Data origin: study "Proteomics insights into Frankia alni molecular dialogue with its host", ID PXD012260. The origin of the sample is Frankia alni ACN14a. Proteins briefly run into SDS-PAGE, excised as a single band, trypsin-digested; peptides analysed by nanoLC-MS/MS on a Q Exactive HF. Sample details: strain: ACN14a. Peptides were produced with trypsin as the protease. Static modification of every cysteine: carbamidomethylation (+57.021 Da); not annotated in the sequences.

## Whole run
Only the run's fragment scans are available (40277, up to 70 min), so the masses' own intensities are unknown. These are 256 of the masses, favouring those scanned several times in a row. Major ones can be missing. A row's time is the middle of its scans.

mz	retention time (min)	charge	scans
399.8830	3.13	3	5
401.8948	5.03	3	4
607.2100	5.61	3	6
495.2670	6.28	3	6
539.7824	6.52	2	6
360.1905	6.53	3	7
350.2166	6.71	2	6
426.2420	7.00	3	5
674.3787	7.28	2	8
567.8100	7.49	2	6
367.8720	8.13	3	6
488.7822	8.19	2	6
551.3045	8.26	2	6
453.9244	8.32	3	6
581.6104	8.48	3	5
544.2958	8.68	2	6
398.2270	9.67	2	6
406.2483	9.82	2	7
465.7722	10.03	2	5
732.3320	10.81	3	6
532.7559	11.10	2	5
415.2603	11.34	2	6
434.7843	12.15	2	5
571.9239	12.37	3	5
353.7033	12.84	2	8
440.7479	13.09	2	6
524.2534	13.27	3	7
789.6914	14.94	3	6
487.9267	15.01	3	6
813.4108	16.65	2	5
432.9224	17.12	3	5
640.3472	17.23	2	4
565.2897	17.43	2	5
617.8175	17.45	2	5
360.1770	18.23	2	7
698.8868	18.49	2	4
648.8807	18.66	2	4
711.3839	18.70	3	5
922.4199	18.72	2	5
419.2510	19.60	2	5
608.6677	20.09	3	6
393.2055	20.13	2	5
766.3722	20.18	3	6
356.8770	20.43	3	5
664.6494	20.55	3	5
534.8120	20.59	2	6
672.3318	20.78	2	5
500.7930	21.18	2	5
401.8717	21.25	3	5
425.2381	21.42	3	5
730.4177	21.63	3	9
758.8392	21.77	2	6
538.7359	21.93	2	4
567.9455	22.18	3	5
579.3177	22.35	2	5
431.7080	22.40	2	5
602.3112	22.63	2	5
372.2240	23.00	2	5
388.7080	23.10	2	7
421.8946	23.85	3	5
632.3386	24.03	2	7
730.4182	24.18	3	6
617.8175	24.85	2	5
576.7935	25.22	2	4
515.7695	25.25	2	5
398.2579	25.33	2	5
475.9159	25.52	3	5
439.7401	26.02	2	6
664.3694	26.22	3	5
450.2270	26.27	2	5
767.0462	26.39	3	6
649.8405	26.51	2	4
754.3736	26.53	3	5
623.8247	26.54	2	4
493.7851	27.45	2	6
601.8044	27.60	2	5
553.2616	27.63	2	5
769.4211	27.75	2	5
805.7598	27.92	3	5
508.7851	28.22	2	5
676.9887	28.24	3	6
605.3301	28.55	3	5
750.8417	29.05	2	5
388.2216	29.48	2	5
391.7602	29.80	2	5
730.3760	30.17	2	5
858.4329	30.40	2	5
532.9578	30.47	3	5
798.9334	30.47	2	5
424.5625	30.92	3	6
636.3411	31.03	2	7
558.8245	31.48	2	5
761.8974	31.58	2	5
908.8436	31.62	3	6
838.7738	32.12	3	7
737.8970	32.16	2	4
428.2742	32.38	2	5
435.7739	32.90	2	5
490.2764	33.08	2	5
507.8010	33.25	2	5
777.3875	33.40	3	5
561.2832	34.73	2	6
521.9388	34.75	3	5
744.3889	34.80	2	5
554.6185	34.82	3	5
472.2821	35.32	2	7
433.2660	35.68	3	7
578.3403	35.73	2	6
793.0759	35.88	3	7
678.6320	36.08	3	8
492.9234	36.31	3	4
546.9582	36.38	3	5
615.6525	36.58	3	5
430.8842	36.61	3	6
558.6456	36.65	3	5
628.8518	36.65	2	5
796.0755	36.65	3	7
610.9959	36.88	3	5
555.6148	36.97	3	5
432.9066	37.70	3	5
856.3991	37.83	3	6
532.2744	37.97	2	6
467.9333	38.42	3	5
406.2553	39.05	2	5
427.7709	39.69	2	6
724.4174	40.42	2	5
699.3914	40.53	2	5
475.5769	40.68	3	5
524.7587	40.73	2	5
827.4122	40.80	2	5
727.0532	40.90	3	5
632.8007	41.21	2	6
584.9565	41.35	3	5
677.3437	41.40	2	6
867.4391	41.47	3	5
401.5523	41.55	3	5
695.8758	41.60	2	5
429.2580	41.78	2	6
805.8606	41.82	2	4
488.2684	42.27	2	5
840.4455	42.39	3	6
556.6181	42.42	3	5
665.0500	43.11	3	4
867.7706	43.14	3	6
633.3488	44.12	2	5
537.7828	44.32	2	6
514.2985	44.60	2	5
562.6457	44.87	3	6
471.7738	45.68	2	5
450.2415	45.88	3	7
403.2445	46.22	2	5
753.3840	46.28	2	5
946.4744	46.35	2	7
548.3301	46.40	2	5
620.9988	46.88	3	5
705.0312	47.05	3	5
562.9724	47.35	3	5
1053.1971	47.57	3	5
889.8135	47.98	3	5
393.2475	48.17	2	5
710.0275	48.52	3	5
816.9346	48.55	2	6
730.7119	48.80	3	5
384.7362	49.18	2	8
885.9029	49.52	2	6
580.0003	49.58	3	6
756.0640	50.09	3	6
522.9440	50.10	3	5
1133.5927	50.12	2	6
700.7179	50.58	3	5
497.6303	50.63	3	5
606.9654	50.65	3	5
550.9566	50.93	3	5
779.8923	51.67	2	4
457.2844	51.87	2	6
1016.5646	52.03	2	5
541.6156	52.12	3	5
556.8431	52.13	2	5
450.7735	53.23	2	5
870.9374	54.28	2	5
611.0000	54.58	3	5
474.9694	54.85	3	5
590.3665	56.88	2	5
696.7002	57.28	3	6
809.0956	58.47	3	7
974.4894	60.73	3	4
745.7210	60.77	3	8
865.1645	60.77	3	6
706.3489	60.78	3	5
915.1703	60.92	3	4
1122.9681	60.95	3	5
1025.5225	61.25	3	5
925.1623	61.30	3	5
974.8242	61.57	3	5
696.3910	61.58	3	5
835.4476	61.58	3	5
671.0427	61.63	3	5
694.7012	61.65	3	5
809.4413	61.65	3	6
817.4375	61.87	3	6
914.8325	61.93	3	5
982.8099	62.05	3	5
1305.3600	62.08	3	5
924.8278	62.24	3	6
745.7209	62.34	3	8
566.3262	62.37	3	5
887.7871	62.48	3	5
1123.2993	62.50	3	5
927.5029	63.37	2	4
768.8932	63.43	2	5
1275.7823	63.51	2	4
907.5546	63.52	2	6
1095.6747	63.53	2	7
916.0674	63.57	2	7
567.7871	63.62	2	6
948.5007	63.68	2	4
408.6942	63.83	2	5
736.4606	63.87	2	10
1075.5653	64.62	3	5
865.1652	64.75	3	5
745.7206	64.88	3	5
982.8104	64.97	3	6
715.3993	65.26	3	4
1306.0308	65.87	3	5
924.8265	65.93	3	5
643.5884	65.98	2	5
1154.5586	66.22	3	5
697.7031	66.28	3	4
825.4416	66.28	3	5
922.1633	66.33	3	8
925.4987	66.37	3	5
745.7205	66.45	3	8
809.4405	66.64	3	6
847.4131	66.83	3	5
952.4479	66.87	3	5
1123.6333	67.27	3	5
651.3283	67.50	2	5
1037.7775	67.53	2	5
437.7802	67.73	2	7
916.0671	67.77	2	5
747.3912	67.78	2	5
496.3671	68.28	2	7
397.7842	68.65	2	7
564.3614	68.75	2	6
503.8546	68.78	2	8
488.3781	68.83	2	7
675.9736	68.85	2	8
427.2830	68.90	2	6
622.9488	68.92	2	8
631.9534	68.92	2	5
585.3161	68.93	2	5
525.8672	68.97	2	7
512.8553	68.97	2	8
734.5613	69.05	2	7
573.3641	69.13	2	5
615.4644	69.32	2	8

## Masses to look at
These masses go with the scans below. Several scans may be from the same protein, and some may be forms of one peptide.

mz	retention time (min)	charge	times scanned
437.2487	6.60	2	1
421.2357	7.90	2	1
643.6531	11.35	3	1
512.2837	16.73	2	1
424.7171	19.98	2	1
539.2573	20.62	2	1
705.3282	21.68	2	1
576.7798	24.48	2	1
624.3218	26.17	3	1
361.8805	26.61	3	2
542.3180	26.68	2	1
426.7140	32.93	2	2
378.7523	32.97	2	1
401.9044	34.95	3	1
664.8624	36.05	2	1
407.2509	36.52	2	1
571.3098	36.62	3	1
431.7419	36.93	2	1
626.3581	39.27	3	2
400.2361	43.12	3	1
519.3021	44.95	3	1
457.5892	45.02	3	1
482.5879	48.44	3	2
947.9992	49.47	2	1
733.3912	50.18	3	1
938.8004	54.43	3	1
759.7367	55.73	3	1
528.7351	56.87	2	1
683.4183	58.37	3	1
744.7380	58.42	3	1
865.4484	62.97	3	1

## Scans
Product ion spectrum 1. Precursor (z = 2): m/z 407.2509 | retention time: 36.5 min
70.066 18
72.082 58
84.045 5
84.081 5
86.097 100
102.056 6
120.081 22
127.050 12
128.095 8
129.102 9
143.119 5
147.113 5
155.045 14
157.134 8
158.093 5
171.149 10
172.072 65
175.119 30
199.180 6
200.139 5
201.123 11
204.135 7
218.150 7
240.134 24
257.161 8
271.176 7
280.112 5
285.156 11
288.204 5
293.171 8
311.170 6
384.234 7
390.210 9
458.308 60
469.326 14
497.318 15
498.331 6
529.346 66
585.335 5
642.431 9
Peak identities: {"86.097": "imm. L/I", "155.045": "b2-NH3", "158.093": "y1-NH3", "172.072": "b2", "175.119": "y1", "257.161": "a3", "271.176": "y2-NH3", "285.156": "b3", "288.204": "y2", "458.308": "y4", "529.346": "y5", "642.431": "y6"}
Proposed sequence: GNIAGLIR 99%
Protein: Amidohydrolase-related domain-containing protein (FRAAL3070, Q0RL91)

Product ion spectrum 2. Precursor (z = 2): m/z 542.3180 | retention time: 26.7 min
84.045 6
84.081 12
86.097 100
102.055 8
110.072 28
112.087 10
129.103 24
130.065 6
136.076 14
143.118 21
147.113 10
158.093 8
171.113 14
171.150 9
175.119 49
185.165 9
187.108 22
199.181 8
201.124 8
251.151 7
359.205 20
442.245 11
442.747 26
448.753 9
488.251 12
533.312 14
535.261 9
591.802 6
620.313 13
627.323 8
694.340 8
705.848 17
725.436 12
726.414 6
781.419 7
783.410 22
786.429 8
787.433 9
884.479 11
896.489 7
Peak identities: {"84.045": "imm. E-H2O", "86.097": "imm. L/I", "102.055": "imm. E", "112.087": "imm. R-NH3", "143.118": "a2", "158.093": "y1-NH3", "171.113": "b2", "175.119": "y1", "359.205": "y3", "442.245": "internal-GVRE", "448.753": "y8-NH3(2+)", "488.251": "y4", "533.312": "prec-H2O(2+)", "627.323": "y5-NH3", "725.436": "b7", "783.410": "y7-NH3", "896.489": "y8-NH3"}
Proposed sequence: GLLGVREPSR 90%
Protein: NAD-dependent epimerase/dehydratase domain-containing protein (FRAAL6652, Q0RBB1)

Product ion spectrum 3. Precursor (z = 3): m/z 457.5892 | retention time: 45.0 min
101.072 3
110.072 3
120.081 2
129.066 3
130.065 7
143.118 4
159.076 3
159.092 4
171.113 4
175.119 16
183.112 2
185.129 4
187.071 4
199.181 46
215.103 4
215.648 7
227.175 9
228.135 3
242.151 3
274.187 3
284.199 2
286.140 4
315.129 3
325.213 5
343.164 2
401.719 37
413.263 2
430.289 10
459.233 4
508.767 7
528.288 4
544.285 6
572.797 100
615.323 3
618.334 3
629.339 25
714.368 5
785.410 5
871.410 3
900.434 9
Peak identities: {"101.072": "internal-GA-CO", "129.066": "internal-GA", "143.118": "internal-LG-CO", "159.076": "internal-DA-CO", "159.092": "imm. W", "171.113": "internal-LG", "175.119": "y1", "187.071": "internal-DA", "199.181": "a2", "215.103": "internal-VD", "215.648": "y3(2+)", "227.175": "b2", "228.135": "internal-GAV", "242.151": "internal-LGA", "274.187": "y2", "284.199": "b3", "286.140": "internal-AVD", "343.164": "internal-GAVD", "401.719": "y6(2+)", "413.263": "y3-NH3", "430.289": "y3", "459.233": "y7(2+)", "508.767": "y8(2+)", "528.288": "y4-NH3", "544.285": "y9(2+)", "572.797": "y10(2+)", "629.339": "y11(2+)", "714.368": "y5-NH3", "785.410": "y6-NH3", "900.434": "y7-NH3"}
Proposed sequence: LLGAVDAWDRVR 99%
Protein: NAD-dependent epimerase/dehydratase domain-containing protein (FRAAL6652, Q0RBB1)

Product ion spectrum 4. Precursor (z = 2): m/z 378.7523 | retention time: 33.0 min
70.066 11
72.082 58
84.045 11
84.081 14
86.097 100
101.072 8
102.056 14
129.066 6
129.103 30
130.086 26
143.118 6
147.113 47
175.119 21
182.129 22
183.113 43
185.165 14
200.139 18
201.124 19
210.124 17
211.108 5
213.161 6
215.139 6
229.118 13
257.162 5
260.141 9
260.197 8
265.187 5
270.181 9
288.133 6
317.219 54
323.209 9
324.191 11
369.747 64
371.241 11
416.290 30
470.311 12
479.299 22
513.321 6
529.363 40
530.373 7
Peak identities: {"72.082": "imm. V", "84.045": "imm. Q-NH3", "84.081": "imm. K-NH3", "86.097": "imm. L/I", "101.072": "a1", "129.103": "y1-H2O", "130.086": "y1-NH3", "147.113": "y1", "185.165": "internal-VL-CO", "200.139": "a2", "210.124": "b2-H2O", "211.108": "b2-NH3", "213.161": "internal-VL", "260.197": "y2", "265.187": "y5(2+)", "270.181": "internal-LVG", "317.219": "y3", "323.209": "b3-H2O", "324.191": "b3-NH3", "369.747": "prec-H2O(2+)", "416.290": "y4", "479.299": "b5-H2O", "529.363": "y5"}
Proposed sequence: QVLVGLK 99%
Protein: DUF742 domain-containing protein (FRAAL0485, Q0RTE1)

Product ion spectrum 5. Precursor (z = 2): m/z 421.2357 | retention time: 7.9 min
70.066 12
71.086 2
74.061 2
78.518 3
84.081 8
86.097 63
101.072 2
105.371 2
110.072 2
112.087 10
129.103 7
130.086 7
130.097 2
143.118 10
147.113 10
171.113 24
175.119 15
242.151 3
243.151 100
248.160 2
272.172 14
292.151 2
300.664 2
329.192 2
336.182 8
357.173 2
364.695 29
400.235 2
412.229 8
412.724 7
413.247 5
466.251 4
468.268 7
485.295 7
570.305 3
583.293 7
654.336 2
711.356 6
Peak identities: {"70.066": "imm. P", "86.097": "imm. L/I", "112.087": "imm. R-NH3", "143.118": "a2", "171.113": "b2", "175.119": "y1", "242.151": "b3", "243.151": "y4(2+)", "272.172": "y2", "292.151": "y5-NH3(2+)", "300.664": "y5(2+)", "336.182": "y6(2+)", "357.173": "b4", "364.695": "y7(2+)", "412.229": "prec-H2O(2+)", "412.724": "prec-NH3(2+)", "468.268": "y4-NH3", "485.295": "y4", "570.305": "b6", "583.293": "y5-NH3", "654.336": "y6-NH3", "711.356": "y7-NH3"}
Proposed sequence: LGADGRPR 99%
Protein: SIS domain-containing protein (FRAAL1273, Q0RR87)

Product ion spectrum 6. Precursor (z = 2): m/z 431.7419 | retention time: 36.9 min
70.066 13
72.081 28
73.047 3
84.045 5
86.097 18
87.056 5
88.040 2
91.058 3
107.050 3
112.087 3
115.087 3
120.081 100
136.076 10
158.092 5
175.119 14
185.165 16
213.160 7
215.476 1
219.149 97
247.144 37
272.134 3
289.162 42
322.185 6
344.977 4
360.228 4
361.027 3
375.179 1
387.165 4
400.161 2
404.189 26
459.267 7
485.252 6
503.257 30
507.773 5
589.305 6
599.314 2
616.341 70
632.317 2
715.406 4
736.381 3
Peak identities: {"72.081": "imm. V", "86.097": "imm. L/I", "88.040": "imm. D", "112.087": "imm. R-NH3", "120.081": "imm. F", "158.092": "y1-NH3", "175.119": "y1", "185.165": "internal-VL-CO", "213.160": "internal-VL", "219.149": "a2", "247.144": "b2", "272.134": "y3-NH3", "289.162": "y3", "360.228": "b3", "387.165": "y4-NH3", "404.189": "y4", "485.252": "y5-H2O", "503.257": "y5", "599.314": "y6-NH3", "616.341": "y6", "715.406": "y7"}
Proposed sequence: FVLVDGGR 99%
Protein: NAD-dependent epimerase/dehydratase domain-containing protein (FRAAL6652, Q0RBB1)

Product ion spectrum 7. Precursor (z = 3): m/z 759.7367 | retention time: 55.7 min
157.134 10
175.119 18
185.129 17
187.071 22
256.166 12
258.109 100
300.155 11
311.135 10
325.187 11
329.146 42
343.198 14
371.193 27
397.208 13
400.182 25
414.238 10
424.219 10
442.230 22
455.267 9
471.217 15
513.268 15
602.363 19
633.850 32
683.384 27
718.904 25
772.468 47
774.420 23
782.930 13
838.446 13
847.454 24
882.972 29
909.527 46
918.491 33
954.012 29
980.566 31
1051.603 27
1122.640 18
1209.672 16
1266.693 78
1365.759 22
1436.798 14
Peak identities: {"157.134": "internal-AL-CO", "175.119": "y1", "185.129": "internal-AL", "187.071": "b2", "256.166": "internal-ALA", "258.109": "b3", "300.155": "internal-DAL", "311.135": "internal-AEQ-H2O", "329.146": "internal-AEQ", "343.198": "a4", "371.193": "b4", "400.182": "internal-AAEQ", "414.238": "a5", "424.219": "b5-H2O", "442.230": "b5", "455.267": "y9(2+)", "513.268": "b6", "602.363": "y6", "633.850": "y14(2+)", "683.384": "y15(2+)", "718.904": "y16(2+)", "772.468": "y8", "774.420": "y17-NH3(2+)", "782.930": "y17(2+)", "838.446": "y18-H2O(2+)", "847.454": "y18(2+)", "882.972": "y19(2+)", "909.527": "y9", "918.491": "y20(2+)", "954.012": "y21(2+)", "980.566": "y10", "1051.603": "y11", "1122.640": "y12", "1209.672": "y13", "1266.693": "y14", "1365.759": "y15", "1436.798": "y16"}
Proposed sequence: ADALAAAEQAVGSAAAHGLGATVVR 99%
Protein: NAD-dependent epimerase/dehydratase domain-containing protein (FRAAL6652, Q0RBB1)

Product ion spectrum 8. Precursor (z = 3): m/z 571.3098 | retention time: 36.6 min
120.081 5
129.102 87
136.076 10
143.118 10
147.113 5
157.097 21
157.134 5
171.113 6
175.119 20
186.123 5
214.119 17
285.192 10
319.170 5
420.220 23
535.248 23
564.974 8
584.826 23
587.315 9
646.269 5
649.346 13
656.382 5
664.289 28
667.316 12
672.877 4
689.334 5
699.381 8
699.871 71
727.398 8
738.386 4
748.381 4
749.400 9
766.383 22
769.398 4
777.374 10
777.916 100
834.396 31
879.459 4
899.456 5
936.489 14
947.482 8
Peak identities: {"129.102": "a2", "157.097": "b2", "175.119": "y1", "186.123": "a3", "214.119": "b3", "564.974": "prec-H2O(3+)", "584.826": "y11(2+)", "649.346": "y12(2+)", "699.381": "y7", "699.871": "y13(2+)", "749.400": "y14(2+)", "769.398": "y15-NH3(2+)", "777.916": "y15(2+)", "899.456": "y9"}
Proposed sequence: GVGVTELRAEGAGPLER via the M+1 peak 99%
Protein: SIS domain-containing protein (FRAAL1273, Q0RR87)

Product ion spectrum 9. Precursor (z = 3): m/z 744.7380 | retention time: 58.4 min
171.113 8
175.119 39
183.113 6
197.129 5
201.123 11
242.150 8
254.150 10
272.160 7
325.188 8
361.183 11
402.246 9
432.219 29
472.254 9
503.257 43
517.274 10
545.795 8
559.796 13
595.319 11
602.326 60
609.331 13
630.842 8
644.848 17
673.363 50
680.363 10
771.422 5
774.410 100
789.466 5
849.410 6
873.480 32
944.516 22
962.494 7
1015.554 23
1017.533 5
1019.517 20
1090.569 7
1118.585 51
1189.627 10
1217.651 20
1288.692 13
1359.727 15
Peak identities: {"171.113": "internal-VA", "175.119": "y1", "183.113": "internal-LS-H2O", "197.129": "internal-PV", "201.123": "internal-LS", "242.150": "internal-VAA", "254.150": "internal-AVT-H2O", "272.160": "internal-AVT", "361.183": "y3", "432.219": "y4", "503.257": "y5", "559.796": "b11(2+)", "602.326": "y6", "609.331": "b12(2+)", "644.848": "b13(2+)", "673.363": "y7", "680.363": "b14(2+)", "771.422": "b16-H2O(2+)", "774.410": "y8", "789.466": "b8", "873.480": "y9", "944.516": "y10", "1015.554": "y11", "1019.517": "b10", "1118.585": "b11", "1217.651": "b12", "1288.692": "b13", "1359.727": "b14"}
Proposed sequence: GVLSPVHVDDVVAAVTAVAAADR 99%
Protein: NAD-dependent epimerase/dehydratase domain-containing protein (FRAAL6652, Q0RBB1)

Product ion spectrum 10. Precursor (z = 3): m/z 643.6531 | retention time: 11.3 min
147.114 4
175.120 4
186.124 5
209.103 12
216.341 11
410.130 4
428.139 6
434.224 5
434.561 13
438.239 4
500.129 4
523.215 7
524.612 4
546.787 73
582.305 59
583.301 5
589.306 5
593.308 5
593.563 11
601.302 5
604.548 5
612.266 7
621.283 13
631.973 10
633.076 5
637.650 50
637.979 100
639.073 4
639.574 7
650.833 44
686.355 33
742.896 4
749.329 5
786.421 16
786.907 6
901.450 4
Peak identities: {"175.120": "y1", "209.103": "internal-AH", "428.139": "b5-NH3", "546.787": "y11(2+)", "582.305": "y12(2+)", "612.266": "b7-NH3", "637.650": "prec-H2O(3+)", "637.979": "prec-NH3(3+)", "650.833": "y13(2+)", "686.355": "y14(2+)", "742.896": "y15(2+)", "749.329": "b8-NH3", "786.421": "y16(2+)"}
Proposed sequence: QGGDSLAHAPGGASHRPTGR 90%
Protein: Transcriptional regulator, TetR family (FRAAL4005, Q0RIM1)

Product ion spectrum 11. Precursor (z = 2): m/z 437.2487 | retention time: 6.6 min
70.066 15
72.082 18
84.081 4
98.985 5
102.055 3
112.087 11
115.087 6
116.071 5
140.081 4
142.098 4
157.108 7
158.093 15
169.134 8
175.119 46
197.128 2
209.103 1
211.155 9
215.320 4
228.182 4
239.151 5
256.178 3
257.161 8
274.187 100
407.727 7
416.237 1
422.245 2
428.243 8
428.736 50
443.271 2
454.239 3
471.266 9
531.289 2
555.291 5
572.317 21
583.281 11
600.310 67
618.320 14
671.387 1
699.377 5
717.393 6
Peak identities: {"72.082": "imm. V", "102.055": "imm. E", "112.087": "imm. R-NH3", "157.108": "y1-H2O", "158.093": "y1-NH3", "175.119": "y1", "228.182": "a2", "239.151": "b2-NH3", "256.178": "b2", "257.161": "y2-NH3", "274.187": "y2", "428.243": "prec-H2O(2+)", "428.736": "prec-NH3(2+)", "443.271": "a5", "454.239": "b5-NH3", "471.266": "b5", "531.289": "y5", "572.317": "a6", "583.281": "b6-NH3", "600.310": "b6", "618.320": "y6", "671.387": "a7", "699.377": "b7", "717.393": "y7"}
Proposed sequence: RVSGAEVR 99%
Protein: NAD-dependent epimerase/dehydratase domain-containing protein (FRAAL6652, Q0RBB1)

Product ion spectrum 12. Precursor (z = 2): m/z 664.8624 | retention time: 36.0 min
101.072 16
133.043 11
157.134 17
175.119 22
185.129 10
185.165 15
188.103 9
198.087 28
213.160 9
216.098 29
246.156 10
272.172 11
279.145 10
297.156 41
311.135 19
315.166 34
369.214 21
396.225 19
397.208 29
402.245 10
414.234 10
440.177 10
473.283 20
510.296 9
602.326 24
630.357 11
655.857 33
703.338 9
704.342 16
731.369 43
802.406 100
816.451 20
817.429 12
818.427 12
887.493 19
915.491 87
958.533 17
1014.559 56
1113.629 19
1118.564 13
Peak identities: {"101.072": "a1", "157.134": "internal-LA-CO", "175.119": "y1", "185.129": "internal-LA", "185.165": "internal-VL-CO", "188.103": "a2", "198.087": "b2-H2O", "213.160": "internal-VL", "216.098": "b2", "246.156": "y2", "297.156": "b3-H2O", "315.166": "b3", "396.225": "b4-H2O", "397.208": "b4-NH3", "402.245": "y4", "414.234": "b4", "473.283": "y5", "510.296": "b5-NH3", "602.326": "y6", "655.857": "prec-H2O(2+)", "731.369": "y7", "802.406": "y8", "915.491": "y9", "1014.559": "y10", "1113.629": "y11"}
Proposed sequence: QSVVLAEEAGVAR 99%
Protein: SIS domain-containing protein (FRAAL1273, Q0RR87)

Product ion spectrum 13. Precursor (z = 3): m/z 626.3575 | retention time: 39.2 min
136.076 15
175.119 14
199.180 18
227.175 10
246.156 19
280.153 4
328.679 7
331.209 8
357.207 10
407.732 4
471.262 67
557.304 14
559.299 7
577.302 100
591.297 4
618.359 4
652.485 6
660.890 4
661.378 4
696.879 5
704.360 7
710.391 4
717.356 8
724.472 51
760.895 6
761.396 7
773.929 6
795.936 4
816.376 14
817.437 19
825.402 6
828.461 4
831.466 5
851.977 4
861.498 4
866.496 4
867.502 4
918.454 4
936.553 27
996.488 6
Peak identities: {"175.119": "y1", "199.180": "a2", "227.175": "b2", "331.209": "y3", "357.207": "y6(2+)", "471.262": "y8(2+)", "557.304": "y5", "577.302": "y10(2+)", "660.890": "b11(2+)", "724.472": "b6", "760.895": "y13-NH3(2+)", "761.396": "y13-NH3(2+) isotope", "773.929": "b13(2+)", "817.437": "y14-NH3(2+)", "851.977": "b15(2+)", "936.553": "b8"}
Proposed sequence: LILLRDPDVERPEVGR 90%
Protein: SIS domain-containing protein (FRAAL1273, Q0RR87)

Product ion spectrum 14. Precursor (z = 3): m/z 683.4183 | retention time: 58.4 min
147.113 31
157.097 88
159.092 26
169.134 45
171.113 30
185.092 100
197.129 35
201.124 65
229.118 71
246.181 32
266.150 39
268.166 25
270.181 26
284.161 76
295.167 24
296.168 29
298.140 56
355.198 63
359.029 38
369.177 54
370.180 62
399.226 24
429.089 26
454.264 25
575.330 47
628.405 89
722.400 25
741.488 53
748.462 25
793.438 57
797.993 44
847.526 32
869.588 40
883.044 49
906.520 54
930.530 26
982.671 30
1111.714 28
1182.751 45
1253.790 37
Peak identities: {"147.113": "y1", "157.097": "a2", "169.134": "internal-PV-CO", "171.113": "internal-VA", "185.092": "b2", "197.129": "internal-PV", "201.124": "internal-VE-CO", "229.118": "internal-VE", "246.181": "y2", "266.150": "b3-H2O", "268.166": "internal-PVA", "270.181": "internal-VAV", "284.161": "b3", "355.198": "b4", "399.226": "internal-AVVE", "454.264": "b5", "628.405": "y6", "741.488": "y7", "748.462": "y14(2+)", "797.993": "y15(2+)", "847.526": "y16(2+)", "869.588": "y8", "883.044": "y17(2+)", "982.671": "y9", "1111.714": "y10", "1182.751": "y11", "1253.790": "y12"}
Proposed sequence: SPVAVVELAAELKLPVSVVK 99%
Protein: DUF742 domain-containing protein (FRAAL0485, Q0RTE1)
Further peaks fit a co-eluting peptide: SDYPNQINNVLAFPGVFR [z=3] - y5 575.330, y6 722.400, y7 793.438, y8 906.520

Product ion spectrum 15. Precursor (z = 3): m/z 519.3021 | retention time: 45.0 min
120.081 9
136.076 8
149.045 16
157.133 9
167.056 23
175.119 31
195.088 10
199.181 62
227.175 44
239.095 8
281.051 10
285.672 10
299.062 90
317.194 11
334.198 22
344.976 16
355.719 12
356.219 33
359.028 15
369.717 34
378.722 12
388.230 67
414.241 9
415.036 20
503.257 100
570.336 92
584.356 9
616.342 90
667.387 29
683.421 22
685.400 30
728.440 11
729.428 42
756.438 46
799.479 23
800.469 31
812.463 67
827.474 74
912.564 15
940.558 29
Peak identities: {"120.081": "b2-NH3(2+)", "175.119": "y1", "317.194": "y3", "334.198": "b7-H2O(2+)", "369.717": "b8-H2O(2+)", "378.722": "b8(2+)", "388.230": "y4", "414.241": "b9(2+)", "503.257": "y5", "584.356": "b6", "616.342": "y6", "667.387": "b7-H2O", "685.400": "b7", "728.440": "a8", "729.428": "y7", "756.438": "b8", "799.479": "a9", "800.469": "y8", "827.474": "b9", "912.564": "a10", "940.558": "b10"}
Proposed sequence: RVTLGGTAALLDAAAR 99%
Protein: NAD-dependent epimerase/dehydratase domain-containing protein (FRAAL6652, Q0RBB1)
Further peaks fit a co-eluting peptide: LLEIPQAVR [z=2] - b2 227.175, b3 356.219, y5 570.336, y6 683.421, y7 812.463

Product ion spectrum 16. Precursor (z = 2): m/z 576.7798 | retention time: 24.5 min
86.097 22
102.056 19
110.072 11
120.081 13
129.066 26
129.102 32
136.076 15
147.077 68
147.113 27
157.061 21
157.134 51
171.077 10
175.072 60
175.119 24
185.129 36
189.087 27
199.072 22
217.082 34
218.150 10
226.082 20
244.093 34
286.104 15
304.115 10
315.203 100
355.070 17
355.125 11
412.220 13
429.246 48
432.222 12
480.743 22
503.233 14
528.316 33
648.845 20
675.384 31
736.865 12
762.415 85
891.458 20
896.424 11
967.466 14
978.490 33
Peak identities: {"102.056": "imm. E", "120.081": "imm. F", "129.102": "y1-H2O", "147.077": "a2", "147.113": "y1", "157.061": "b2-H2O", "175.072": "b2", "189.087": "internal-SE-CO", "199.072": "internal-SE-H2O", "217.082": "internal-SE", "218.150": "y2", "244.093": "b3-H2O", "286.104": "internal-SSE-H2O", "304.115": "internal-SSE", "315.203": "y3", "412.220": "y4-NH3", "429.246": "y4", "480.743": "y9-H2O(2+)", "528.316": "y5", "675.384": "y6", "762.415": "y7", "891.458": "y8", "978.490": "y9"}
Proposed sequence: SSSESFVNPAK 99%
Protein: SIS domain-containing protein (FRAAL1273, Q0RR87)

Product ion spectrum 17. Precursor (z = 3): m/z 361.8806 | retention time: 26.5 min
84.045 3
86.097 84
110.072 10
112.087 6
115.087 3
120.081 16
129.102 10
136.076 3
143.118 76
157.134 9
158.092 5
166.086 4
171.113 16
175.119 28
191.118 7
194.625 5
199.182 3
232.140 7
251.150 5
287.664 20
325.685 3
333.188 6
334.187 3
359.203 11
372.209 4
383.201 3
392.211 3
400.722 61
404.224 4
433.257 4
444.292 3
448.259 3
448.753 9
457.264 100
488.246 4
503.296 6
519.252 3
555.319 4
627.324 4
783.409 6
The same neutral mass as scan 2, at another charge and at about the same time. The peaks in common include that scan's b2, y1, y3 and y4.
Peak identities: {"84.045": "imm. E-H2O", "86.097": "imm. L/I", "112.087": "imm. R-NH3", "143.118": "a2", "158.092": "y1-NH3", "171.113": "b2", "175.119": "y1", "359.203": "y3", "372.209": "y6(2+)", "383.201": "internal-REP", "392.211": "y7-NH3(2+)", "400.722": "y7(2+)", "448.259": "y8-H2O(2+)", "448.753": "y8-NH3(2+)", "457.264": "y8(2+)", "488.246": "y4", "627.324": "y5-NH3", "783.409": "y7-NH3"}
Proposed sequence: GLLGVREPSR 99%
Protein: NAD-dependent epimerase/dehydratase domain-containing protein (FRAAL6652, Q0RBB1)

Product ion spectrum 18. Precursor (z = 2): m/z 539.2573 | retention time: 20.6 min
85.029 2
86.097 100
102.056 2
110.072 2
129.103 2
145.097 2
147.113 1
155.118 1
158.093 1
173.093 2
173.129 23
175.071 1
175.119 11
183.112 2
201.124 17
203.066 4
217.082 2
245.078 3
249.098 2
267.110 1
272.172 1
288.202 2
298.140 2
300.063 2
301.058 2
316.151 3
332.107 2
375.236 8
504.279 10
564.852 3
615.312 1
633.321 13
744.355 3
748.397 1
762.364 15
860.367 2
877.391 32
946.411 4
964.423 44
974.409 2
Peak identities: {"86.097": "imm. L/I", "102.056": "imm. E", "158.093": "y1-NH3", "173.129": "a2", "175.071": "internal-SD-CO", "175.119": "y1", "183.112": "b2-H2O", "201.124": "b2", "203.066": "internal-SD", "217.082": "internal-ES", "245.078": "internal-DE", "288.202": "y2", "298.140": "b3-H2O", "316.151": "b3", "332.107": "internal-SDE", "375.236": "y3", "504.279": "y4", "615.312": "y5-H2O", "633.321": "y5", "744.355": "y6-H2O", "762.364": "y6", "860.367": "y7-NH3", "877.391": "y7", "946.411": "y8-H2O", "964.423": "y8"}
Proposed sequence: ISDEEESIR 99%
Protein: SIS domain-containing protein (FRAAL1273, Q0RR87)

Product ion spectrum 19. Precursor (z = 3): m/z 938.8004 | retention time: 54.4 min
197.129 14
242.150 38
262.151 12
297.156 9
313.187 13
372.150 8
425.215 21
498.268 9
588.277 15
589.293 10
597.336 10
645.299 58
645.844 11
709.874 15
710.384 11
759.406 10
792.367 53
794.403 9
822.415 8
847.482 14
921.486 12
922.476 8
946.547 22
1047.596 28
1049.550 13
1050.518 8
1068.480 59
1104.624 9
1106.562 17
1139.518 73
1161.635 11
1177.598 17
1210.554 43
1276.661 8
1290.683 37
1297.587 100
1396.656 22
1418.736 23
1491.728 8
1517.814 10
Peak identities: {"242.150": "b3", "262.151": "y2", "313.187": "b4", "372.150": "internal-GGEQ", "425.215": "y3", "498.268": "b6", "588.277": "y4", "597.336": "b7", "645.299": "y5", "645.844": "b14(2+)", "709.874": "b15(2+)", "759.406": "b16(2+)", "792.367": "y6", "794.403": "b17-NH3(2+)", "847.482": "b9", "946.547": "b10", "1047.596": "b11", "1068.480": "y8", "1104.624": "b12", "1139.518": "y9", "1161.635": "b13", "1210.554": "y10", "1290.683": "b14", "1297.587": "y11", "1396.656": "y12", "1418.736": "b15", "1517.814": "b16"}
Proposed sequence: AAVAGQVLHVTGGEQVSAAEFFGYYSR 99%
Protein: NAD-dependent epimerase/dehydratase domain-containing protein (FRAAL6652, Q0RBB1)

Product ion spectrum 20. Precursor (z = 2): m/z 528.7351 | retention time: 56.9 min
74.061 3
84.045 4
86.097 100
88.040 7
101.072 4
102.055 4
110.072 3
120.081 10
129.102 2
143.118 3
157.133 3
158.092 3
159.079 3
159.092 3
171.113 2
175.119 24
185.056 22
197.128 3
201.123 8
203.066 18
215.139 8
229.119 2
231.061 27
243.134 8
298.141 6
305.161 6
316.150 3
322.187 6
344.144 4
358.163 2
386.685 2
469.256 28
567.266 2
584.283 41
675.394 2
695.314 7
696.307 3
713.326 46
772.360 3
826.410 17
Peak identities: {"84.045": "imm. E-H2O", "86.097": "imm. L/I", "88.040": "a1", "102.055": "imm. E", "120.081": "imm. F", "158.092": "y1-NH3", "175.119": "y1", "201.123": "internal-DL-CO", "203.066": "a2", "215.139": "internal-LE-CO", "229.119": "internal-DL", "231.061": "b2", "243.134": "internal-LE", "305.161": "y2-NH3", "316.150": "a3", "322.187": "y2", "344.144": "b3", "358.163": "internal-DLE", "469.256": "y3", "584.283": "y4", "695.314": "y5-H2O", "713.326": "y5", "826.410": "y6"}
Proposed sequence: DDLEDFFR 99%
Protein: SIS domain-containing protein (FRAAL1273, Q0RR87)

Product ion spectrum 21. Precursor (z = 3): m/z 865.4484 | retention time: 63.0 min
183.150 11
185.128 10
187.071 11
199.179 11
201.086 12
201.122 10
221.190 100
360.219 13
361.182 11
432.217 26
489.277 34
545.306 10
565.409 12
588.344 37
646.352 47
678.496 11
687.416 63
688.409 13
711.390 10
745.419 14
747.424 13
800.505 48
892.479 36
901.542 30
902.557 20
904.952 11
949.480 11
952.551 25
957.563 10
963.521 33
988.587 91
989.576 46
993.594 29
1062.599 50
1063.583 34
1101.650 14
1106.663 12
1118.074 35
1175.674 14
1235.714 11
Peak identities: nothing assigned
Proposed sequence: unidentified
A peptide near this m/z would explain some peaks: KPLLIIAEDIEGEALSTLVVNSIR [z=3] - y4 489.277, b5 565.409, y5 588.344, b6 678.496, y6 687.416, y8 901.542, b9 993.594

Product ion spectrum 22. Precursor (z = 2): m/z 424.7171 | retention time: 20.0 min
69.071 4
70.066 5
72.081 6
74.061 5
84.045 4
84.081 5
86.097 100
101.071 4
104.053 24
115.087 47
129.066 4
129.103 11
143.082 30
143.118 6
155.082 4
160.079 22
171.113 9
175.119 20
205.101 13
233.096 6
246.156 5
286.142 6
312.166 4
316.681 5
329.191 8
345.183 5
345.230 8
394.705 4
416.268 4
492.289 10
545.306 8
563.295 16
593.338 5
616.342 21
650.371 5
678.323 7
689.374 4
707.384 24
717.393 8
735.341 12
Peak identities: {"70.066": "imm. P", "86.097": "imm. L/I", "143.118": "a2", "171.113": "b2", "175.119": "y1", "286.142": "b3", "312.166": "y3-NH3", "329.191": "y3", "563.295": "y5", "678.323": "y6", "735.341": "y7"}
Proposed sequence: IGDAYGPR 99%
Protein: NAD-dependent epimerase/dehydratase domain-containing protein (FRAAL6652, Q0RBB1)

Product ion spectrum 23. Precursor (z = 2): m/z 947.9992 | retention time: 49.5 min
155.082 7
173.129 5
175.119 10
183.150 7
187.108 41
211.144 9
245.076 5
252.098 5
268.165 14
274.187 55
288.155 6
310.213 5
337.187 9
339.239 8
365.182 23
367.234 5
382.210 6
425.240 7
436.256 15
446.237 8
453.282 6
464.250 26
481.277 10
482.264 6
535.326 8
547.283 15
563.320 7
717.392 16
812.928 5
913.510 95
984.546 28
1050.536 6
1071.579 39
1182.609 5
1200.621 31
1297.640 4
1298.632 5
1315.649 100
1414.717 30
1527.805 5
Peak identities: {"155.082": "internal-GP", "175.119": "y1", "183.150": "internal-PL-CO", "211.144": "internal-PL", "245.076": "internal-DE", "268.165": "internal-GPL", "274.187": "y2", "310.213": "internal-PLV", "367.234": "internal-GPLV", "382.210": "internal-NGPL", "425.240": "internal-PLVD", "446.237": "y4", "453.282": "a5", "464.250": "b5-NH3", "481.277": "b5", "547.283": "y5", "563.320": "b6-NH3", "717.392": "y7", "812.928": "y16(2+)", "913.510": "y9", "984.546": "y10", "1071.579": "y11", "1182.609": "y12-H2O", "1200.621": "y12", "1297.640": "y13-H2O", "1298.632": "y13-NH3", "1315.649": "y13", "1414.717": "y14", "1527.805": "y15"}
Proposed sequence: VNGPLVDESAPVGLTGDVR 99%
Protein: NAD-dependent epimerase/dehydratase domain-containing protein (FRAAL6652, Q0RBB1)

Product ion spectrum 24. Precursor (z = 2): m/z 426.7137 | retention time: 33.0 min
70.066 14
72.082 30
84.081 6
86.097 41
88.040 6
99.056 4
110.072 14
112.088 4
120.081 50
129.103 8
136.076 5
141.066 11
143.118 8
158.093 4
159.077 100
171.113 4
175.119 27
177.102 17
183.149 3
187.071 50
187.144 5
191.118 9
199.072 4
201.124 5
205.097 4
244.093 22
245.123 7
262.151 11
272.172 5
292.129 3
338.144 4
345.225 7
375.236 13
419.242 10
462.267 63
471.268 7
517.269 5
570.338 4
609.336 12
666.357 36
Peak identities: {"86.097": "imm. L/I", "88.040": "a1", "112.088": "imm. R-NH3", "120.081": "imm. F", "158.093": "y1-NH3", "159.077": "a2", "175.119": "y1", "177.102": "internal-GF-CO", "187.071": "b2", "201.124": "internal-SI", "205.097": "internal-GF", "244.093": "b3", "245.123": "y2-NH3", "262.151": "y2", "292.129": "internal-GFS", "375.236": "y3", "462.267": "y4", "609.336": "y5", "666.357": "y6"}
Proposed sequence: DAGFSISR 99%
Protein: NAD-dependent epimerase/dehydratase domain-containing protein (FRAAL6652, Q0RBB1)

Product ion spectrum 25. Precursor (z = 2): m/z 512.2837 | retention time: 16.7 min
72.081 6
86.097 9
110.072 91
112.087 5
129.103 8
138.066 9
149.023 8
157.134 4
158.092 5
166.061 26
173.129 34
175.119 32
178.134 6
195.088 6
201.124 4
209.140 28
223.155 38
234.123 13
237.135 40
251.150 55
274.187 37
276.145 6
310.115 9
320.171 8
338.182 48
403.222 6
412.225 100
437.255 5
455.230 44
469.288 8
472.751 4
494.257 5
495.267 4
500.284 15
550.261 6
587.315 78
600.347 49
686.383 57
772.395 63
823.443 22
Peak identities: {"72.081": "imm. V", "110.072": "imm. H", "112.087": "imm. R-NH3", "158.092": "y1-NH3", "173.129": "a2", "175.119": "y1", "201.124": "b2", "209.140": "internal-VH-CO", "237.135": "internal-VH", "274.187": "y2", "320.171": "b3-H2O", "338.182": "b3", "403.222": "y7-H2O(2+)", "412.225": "y7(2+)", "437.255": "b4", "500.284": "y4", "587.315": "y5", "686.383": "y6", "823.443": "y7"}
Proposed sequence: TVHVSPEVR 99%
Protein: MoxR-type regulatory protein (FRAAL2186, Q0RNQ1)

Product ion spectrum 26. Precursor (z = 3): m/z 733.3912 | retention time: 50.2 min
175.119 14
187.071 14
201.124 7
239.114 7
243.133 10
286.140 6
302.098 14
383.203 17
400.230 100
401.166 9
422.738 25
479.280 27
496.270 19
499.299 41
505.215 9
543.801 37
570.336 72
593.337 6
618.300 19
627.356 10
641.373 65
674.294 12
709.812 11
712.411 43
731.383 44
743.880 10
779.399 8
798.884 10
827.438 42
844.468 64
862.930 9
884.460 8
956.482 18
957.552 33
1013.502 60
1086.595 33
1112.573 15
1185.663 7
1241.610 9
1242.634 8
Peak identities: {"175.119": "y1", "187.071": "internal-GE", "239.114": "b2", "243.133": "internal-EL", "286.140": "internal-EVG", "302.098": "internal-GED", "383.203": "y4-NH3", "400.230": "y4", "401.166": "internal-VGED", "422.738": "b7(2+)", "479.280": "b8(2+)", "499.299": "y5", "505.215": "b4", "543.801": "b9(2+)", "570.336": "y6", "593.337": "b10(2+)", "618.300": "b5", "641.373": "y7", "712.411": "y8", "731.383": "b6", "743.880": "b13(2+)", "779.399": "b14(2+)", "827.438": "y9", "844.468": "b7", "956.482": "y10", "957.552": "b8", "1013.502": "y11", "1086.595": "b9", "1112.573": "y12", "1185.663": "b10", "1241.610": "y13"}
Proposed sequence: THHELLLIEVGEDAAAVPAGR 99%
Protein: VOC domain-containing protein (FRAAL1366, Q0RQZ7)

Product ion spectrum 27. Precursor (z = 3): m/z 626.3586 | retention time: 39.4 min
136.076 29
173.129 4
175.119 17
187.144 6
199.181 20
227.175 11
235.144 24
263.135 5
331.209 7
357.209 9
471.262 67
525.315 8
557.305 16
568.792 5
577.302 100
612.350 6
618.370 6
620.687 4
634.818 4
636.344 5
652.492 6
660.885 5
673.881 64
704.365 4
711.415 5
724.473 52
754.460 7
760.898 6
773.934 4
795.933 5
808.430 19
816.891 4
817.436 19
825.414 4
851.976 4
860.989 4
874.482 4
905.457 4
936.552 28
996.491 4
The same precursor as scan 13 and at about the same time. Shared peaks include scan 13's b13(2+), b15(2+), y1, y3, y5, y6(2+), y8(2+) and y10(2+).
Peak identities: {"175.119": "y1", "199.181": "a2", "227.175": "b2", "331.209": "y3", "357.209": "y6(2+)", "471.262": "y8(2+)", "557.305": "y5", "568.792": "y10-NH3(2+)", "577.302": "y10(2+)", "620.687": "prec-NH3(3+)", "634.818": "y11(2+)", "660.885": "b11(2+)", "724.473": "b6", "760.898": "y13-NH3(2+)", "773.934": "b13(2+)", "817.436": "y14-NH3(2+)", "825.414": "y7-NH3", "851.976": "b15(2+)", "936.552": "b8"}
Proposed sequence: LILLRDPDVERPEVGR 99%
Protein: SIS domain-containing protein (FRAAL1273, Q0RR87)

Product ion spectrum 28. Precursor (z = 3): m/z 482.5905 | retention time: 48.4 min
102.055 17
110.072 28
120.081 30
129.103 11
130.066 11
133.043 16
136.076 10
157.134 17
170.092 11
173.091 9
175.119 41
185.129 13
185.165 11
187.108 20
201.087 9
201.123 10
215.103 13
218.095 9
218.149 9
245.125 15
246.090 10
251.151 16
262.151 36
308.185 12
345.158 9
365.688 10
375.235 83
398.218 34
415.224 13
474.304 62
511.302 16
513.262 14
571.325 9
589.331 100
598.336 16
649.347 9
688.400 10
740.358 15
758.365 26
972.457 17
Peak identities: {"110.072": "imm. H", "120.081": "imm. F", "133.043": "imm. C(cam)", "175.119": "y1", "187.108": "internal-VD-CO", "201.123": "internal-LS", "215.103": "internal-VD", "245.125": "y2-NH3", "251.151": "internal-LH", "262.151": "y2", "375.235": "y3", "398.218": "b3", "474.304": "y4", "511.302": "b4", "571.325": "y5-H2O", "589.331": "y5", "598.336": "b5", "688.400": "y6", "740.358": "b6-H2O", "758.365": "b6", "972.457": "b8"}
Proposed sequence: FLHLSCVDVLSR 99%
Protein: NAD-dependent epimerase/dehydratase domain-containing protein (FRAAL6652, Q0RBB1)

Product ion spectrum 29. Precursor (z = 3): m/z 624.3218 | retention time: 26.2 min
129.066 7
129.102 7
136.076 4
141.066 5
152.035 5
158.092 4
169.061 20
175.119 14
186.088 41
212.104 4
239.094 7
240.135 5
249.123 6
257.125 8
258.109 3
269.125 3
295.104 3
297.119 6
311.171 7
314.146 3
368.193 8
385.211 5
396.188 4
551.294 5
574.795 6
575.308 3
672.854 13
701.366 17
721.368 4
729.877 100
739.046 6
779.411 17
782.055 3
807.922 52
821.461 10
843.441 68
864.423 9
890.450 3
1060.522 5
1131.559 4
Peak identities: {"129.066": "internal-AG", "158.092": "a2", "169.061": "b2-NH3", "175.119": "y1", "186.088": "b2", "212.104": "internal-GGP", "249.123": "internal-TF", "257.125": "b3", "297.119": "b4-NH3", "311.171": "internal-VGGP", "314.146": "b4", "396.188": "b5-NH3", "551.294": "y4", "574.795": "y10(2+)", "672.854": "y12(2+)", "701.366": "y13(2+)", "721.368": "y14-NH3(2+)", "729.877": "y14(2+)", "779.411": "y15(2+)", "807.922": "y16(2+)", "843.441": "y17(2+)", "864.423": "y7", "1060.522": "y9-NH3", "1131.559": "y10-NH3"}
Proposed sequence: GQAGVGGPVAGRPSETFQR 99%
Protein: Amidohydrolase-related domain-containing protein (FRAAL3070, Q0RL91)

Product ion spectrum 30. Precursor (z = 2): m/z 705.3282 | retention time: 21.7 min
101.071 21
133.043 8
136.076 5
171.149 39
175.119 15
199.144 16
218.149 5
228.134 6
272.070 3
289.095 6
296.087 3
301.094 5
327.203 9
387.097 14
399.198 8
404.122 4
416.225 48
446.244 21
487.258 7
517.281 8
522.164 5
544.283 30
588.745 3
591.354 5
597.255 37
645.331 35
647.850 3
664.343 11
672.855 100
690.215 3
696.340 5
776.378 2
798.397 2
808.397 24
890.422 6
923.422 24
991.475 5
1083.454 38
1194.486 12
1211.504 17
Peak identities: {"101.071": "imm. Q", "133.043": "imm. C(cam)", "136.076": "imm. Y", "171.149": "a2", "175.119": "y1", "199.144": "b2", "228.134": "internal-VQ", "289.095": "internal-QC", "327.203": "b3", "399.198": "y4-NH3", "404.122": "internal-QCD", "416.225": "y4", "487.258": "y5", "544.283": "y6", "597.255": "y11-H2O(2+)", "645.331": "y7", "808.397": "y8", "923.422": "y9", "1083.454": "y10", "1194.486": "y11-NH3", "1211.504": "y11"}
Proposed sequence: VVQCDYTGAPGSR 99%
Protein: Amidohydrolase-related domain-containing protein (FRAAL3070, Q0RL91)

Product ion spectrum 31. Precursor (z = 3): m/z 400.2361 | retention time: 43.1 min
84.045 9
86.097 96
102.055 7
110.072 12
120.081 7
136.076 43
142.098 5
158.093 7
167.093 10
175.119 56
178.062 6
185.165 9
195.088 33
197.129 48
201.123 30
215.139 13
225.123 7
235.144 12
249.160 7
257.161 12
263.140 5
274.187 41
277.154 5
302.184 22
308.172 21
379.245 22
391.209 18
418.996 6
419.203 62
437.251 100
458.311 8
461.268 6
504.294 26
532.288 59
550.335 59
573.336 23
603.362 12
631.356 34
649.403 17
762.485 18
Peak identities: {"84.045": "imm. E-H2O", "86.097": "imm. L/I", "102.055": "a1", "110.072": "imm. H", "136.076": "imm. Y", "158.093": "y1-NH3", "167.093": "internal-GH-CO", "175.119": "y1", "195.088": "internal-GH", "215.139": "a2", "225.123": "b2-H2O", "235.144": "internal-YV-CO", "249.160": "internal-LY-CO", "257.161": "y2-NH3", "263.140": "internal-YV", "274.187": "y2", "277.154": "internal-LY", "308.172": "internal-LGH", "419.203": "b4-H2O", "437.251": "y3", "532.288": "b5-H2O", "550.335": "y4", "631.356": "b6-H2O", "649.403": "y5", "762.485": "y6"}
Proposed sequence: ELGHLVLYVR 99%
Protein: VOC domain-containing protein (FRAAL1366, Q0RQZ7)

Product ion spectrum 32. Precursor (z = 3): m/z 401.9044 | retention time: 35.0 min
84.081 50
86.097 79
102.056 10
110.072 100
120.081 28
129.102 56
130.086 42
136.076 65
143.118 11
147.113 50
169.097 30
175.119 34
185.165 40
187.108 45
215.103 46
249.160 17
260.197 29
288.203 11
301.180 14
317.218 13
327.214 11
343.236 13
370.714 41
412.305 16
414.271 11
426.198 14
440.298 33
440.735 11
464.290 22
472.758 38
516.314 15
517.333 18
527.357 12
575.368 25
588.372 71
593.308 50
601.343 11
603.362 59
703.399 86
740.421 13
Peak identities: {"84.081": "imm. K-NH3", "86.097": "imm. L/I", "110.072": "imm. H", "120.081": "imm. F", "129.102": "y1-H2O", "130.086": "y1-NH3", "136.076": "imm. Y", "147.113": "y1", "260.197": "y2", "301.180": "y5(2+)", "317.218": "y3", "327.214": "b3", "370.714": "b6(2+)", "412.305": "a4", "440.298": "b4", "464.290": "y4", "472.758": "b8(2+)", "575.368": "a5", "601.343": "y5", "603.362": "b5", "740.421": "b6"}
Proposed sequence: RIGLYHFGLK 99%
Protein: VOC domain-containing protein (FRAAL1366, Q0RQZ7)

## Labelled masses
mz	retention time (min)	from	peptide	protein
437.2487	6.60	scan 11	RVSGAEVR	NAD-dependent epimerase/dehydratase domain-containing protein (Q0RBB1)
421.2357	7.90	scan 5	LGADGRPR	SIS domain-containing protein (Q0RR87)
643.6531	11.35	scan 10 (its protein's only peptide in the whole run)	QGGDSLAHAPGGASHRPTGR	Transcriptional regulator, TetR family (Q0RIM1) (rests on one peptide)
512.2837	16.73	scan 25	TVHVSPEVR	MoxR-type regulatory protein (Q0RNQ1)
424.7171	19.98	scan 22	IGDAYGPR	NAD-dependent epimerase/dehydratase domain-containing protein (Q0RBB1)
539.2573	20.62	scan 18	ISDEEESIR	SIS domain-containing protein (Q0RR87)
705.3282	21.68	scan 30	VVQCDYTGAPGSR	Amidohydrolase-related domain-containing protein (Q0RL91)
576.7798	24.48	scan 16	SSSESFVNPAK	SIS domain-containing protein (Q0RR87)
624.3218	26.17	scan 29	GQAGVGGPVAGRPSETFQR	Amidohydrolase-related domain-containing protein (Q0RL91)
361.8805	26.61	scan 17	GLLGVREPSR	NAD-dependent epimerase/dehydratase domain-containing protein (Q0RBB1)
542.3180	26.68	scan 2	GLLGVREPSR	NAD-dependent epimerase/dehydratase domain-containing protein (Q0RBB1)
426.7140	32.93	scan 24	DAGFSISR	NAD-dependent epimerase/dehydratase domain-containing protein (Q0RBB1)
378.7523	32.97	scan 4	QVLVGLK	DUF742 domain-containing protein (Q0RTE1)
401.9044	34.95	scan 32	RIGLYHFGLK	VOC domain-containing protein (Q0RQZ7)
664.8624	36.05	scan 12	QSVVLAEEAGVAR	SIS domain-containing protein (Q0RR87)
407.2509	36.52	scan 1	GNIAGLIR	Amidohydrolase-related domain-containing protein (Q0RL91)
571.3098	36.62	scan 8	GVGVTELRAEGAGPLER via the M+1 peak	SIS domain-containing protein (Q0RR87)
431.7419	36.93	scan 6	FVLVDGGR	NAD-dependent epimerase/dehydratase domain-containing protein (Q0RBB1)
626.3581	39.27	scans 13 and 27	LILLRDPDVERPEVGR	SIS domain-containing protein (Q0RR87)
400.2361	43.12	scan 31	ELGHLVLYVR	VOC domain-containing protein (Q0RQZ7)
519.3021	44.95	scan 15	RVTLGGTAALLDAAAR	NAD-dependent epimerase/dehydratase domain-containing protein (Q0RBB1)
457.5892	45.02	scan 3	LLGAVDAWDRVR	NAD-dependent epimerase/dehydratase domain-containing protein (Q0RBB1)
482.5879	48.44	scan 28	FLHLSCVDVLSR	NAD-dependent epimerase/dehydratase domain-containing protein (Q0RBB1)
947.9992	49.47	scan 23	VNGPLVDESAPVGLTGDVR	NAD-dependent epimerase/dehydratase domain-containing protein (Q0RBB1)
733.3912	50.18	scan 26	THHELLLIEVGEDAAAVPAGR	VOC domain-containing protein (Q0RQZ7)
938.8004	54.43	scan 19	AAVAGQVLHVTGGEQVSAAEFFGYYSR	NAD-dependent epimerase/dehydratase domain-containing protein (Q0RBB1)
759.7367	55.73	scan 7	ADALAAAEQAVGSAAAHGLGATVVR	NAD-dependent epimerase/dehydratase domain-containing protein (Q0RBB1)
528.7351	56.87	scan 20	DDLEDFFR	SIS domain-containing protein (Q0RR87)
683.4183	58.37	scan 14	SPVAVVELAAELKLPVSVVK	DUF742 domain-containing protein (Q0RTE1)
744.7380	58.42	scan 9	GVLSPVHVDDVVAAVTAVAAADR	NAD-dependent epimerase/dehydratase domain-containing protein (Q0RBB1)
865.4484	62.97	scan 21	no label	-

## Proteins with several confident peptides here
- Scans 1, 29 and 30: 3 peptides of Amidohydrolase-related domain-containing protein (FRAAL3070, Q0RL91). These scans cover residues 111-123, 362-380 and 441-448 of its 451 residues.
- Scans 2, 3, 6, 7, 9, 11, 15, 17, 19, 22, 23, 24 and 28: 12 peptides of NAD-dependent epimerase/dehydratase domain-containing protein (FRAAL6652, Q0RBB1). These scans cover residues 87-110, 116-127, 141-192, 209-266, 280-291, 393-400 and 428-437 of its 439 residues.
- Scans 4 and 14: 2 peptides of DUF742 domain-containing protein (FRAAL0485, Q0RTE1). These scans cover residues 58-77 and 111-117 of its 119 residues.
- Scans 5, 8, 12, 13, 16, 18, 20 and 27: 7 peptides of SIS domain-containing protein (FRAAL1273, Q0RR87). These scans cover residues 35-55, 202-212, 288-295, 298-306, 309-324 and 337-353 of its 387 residues.
- Scans 26, 31 and 32: 3 peptides of VOC domain-containing protein (FRAAL1366, Q0RQZ7). These scans cover residues 5-14 and 56-86 of its 157 residues.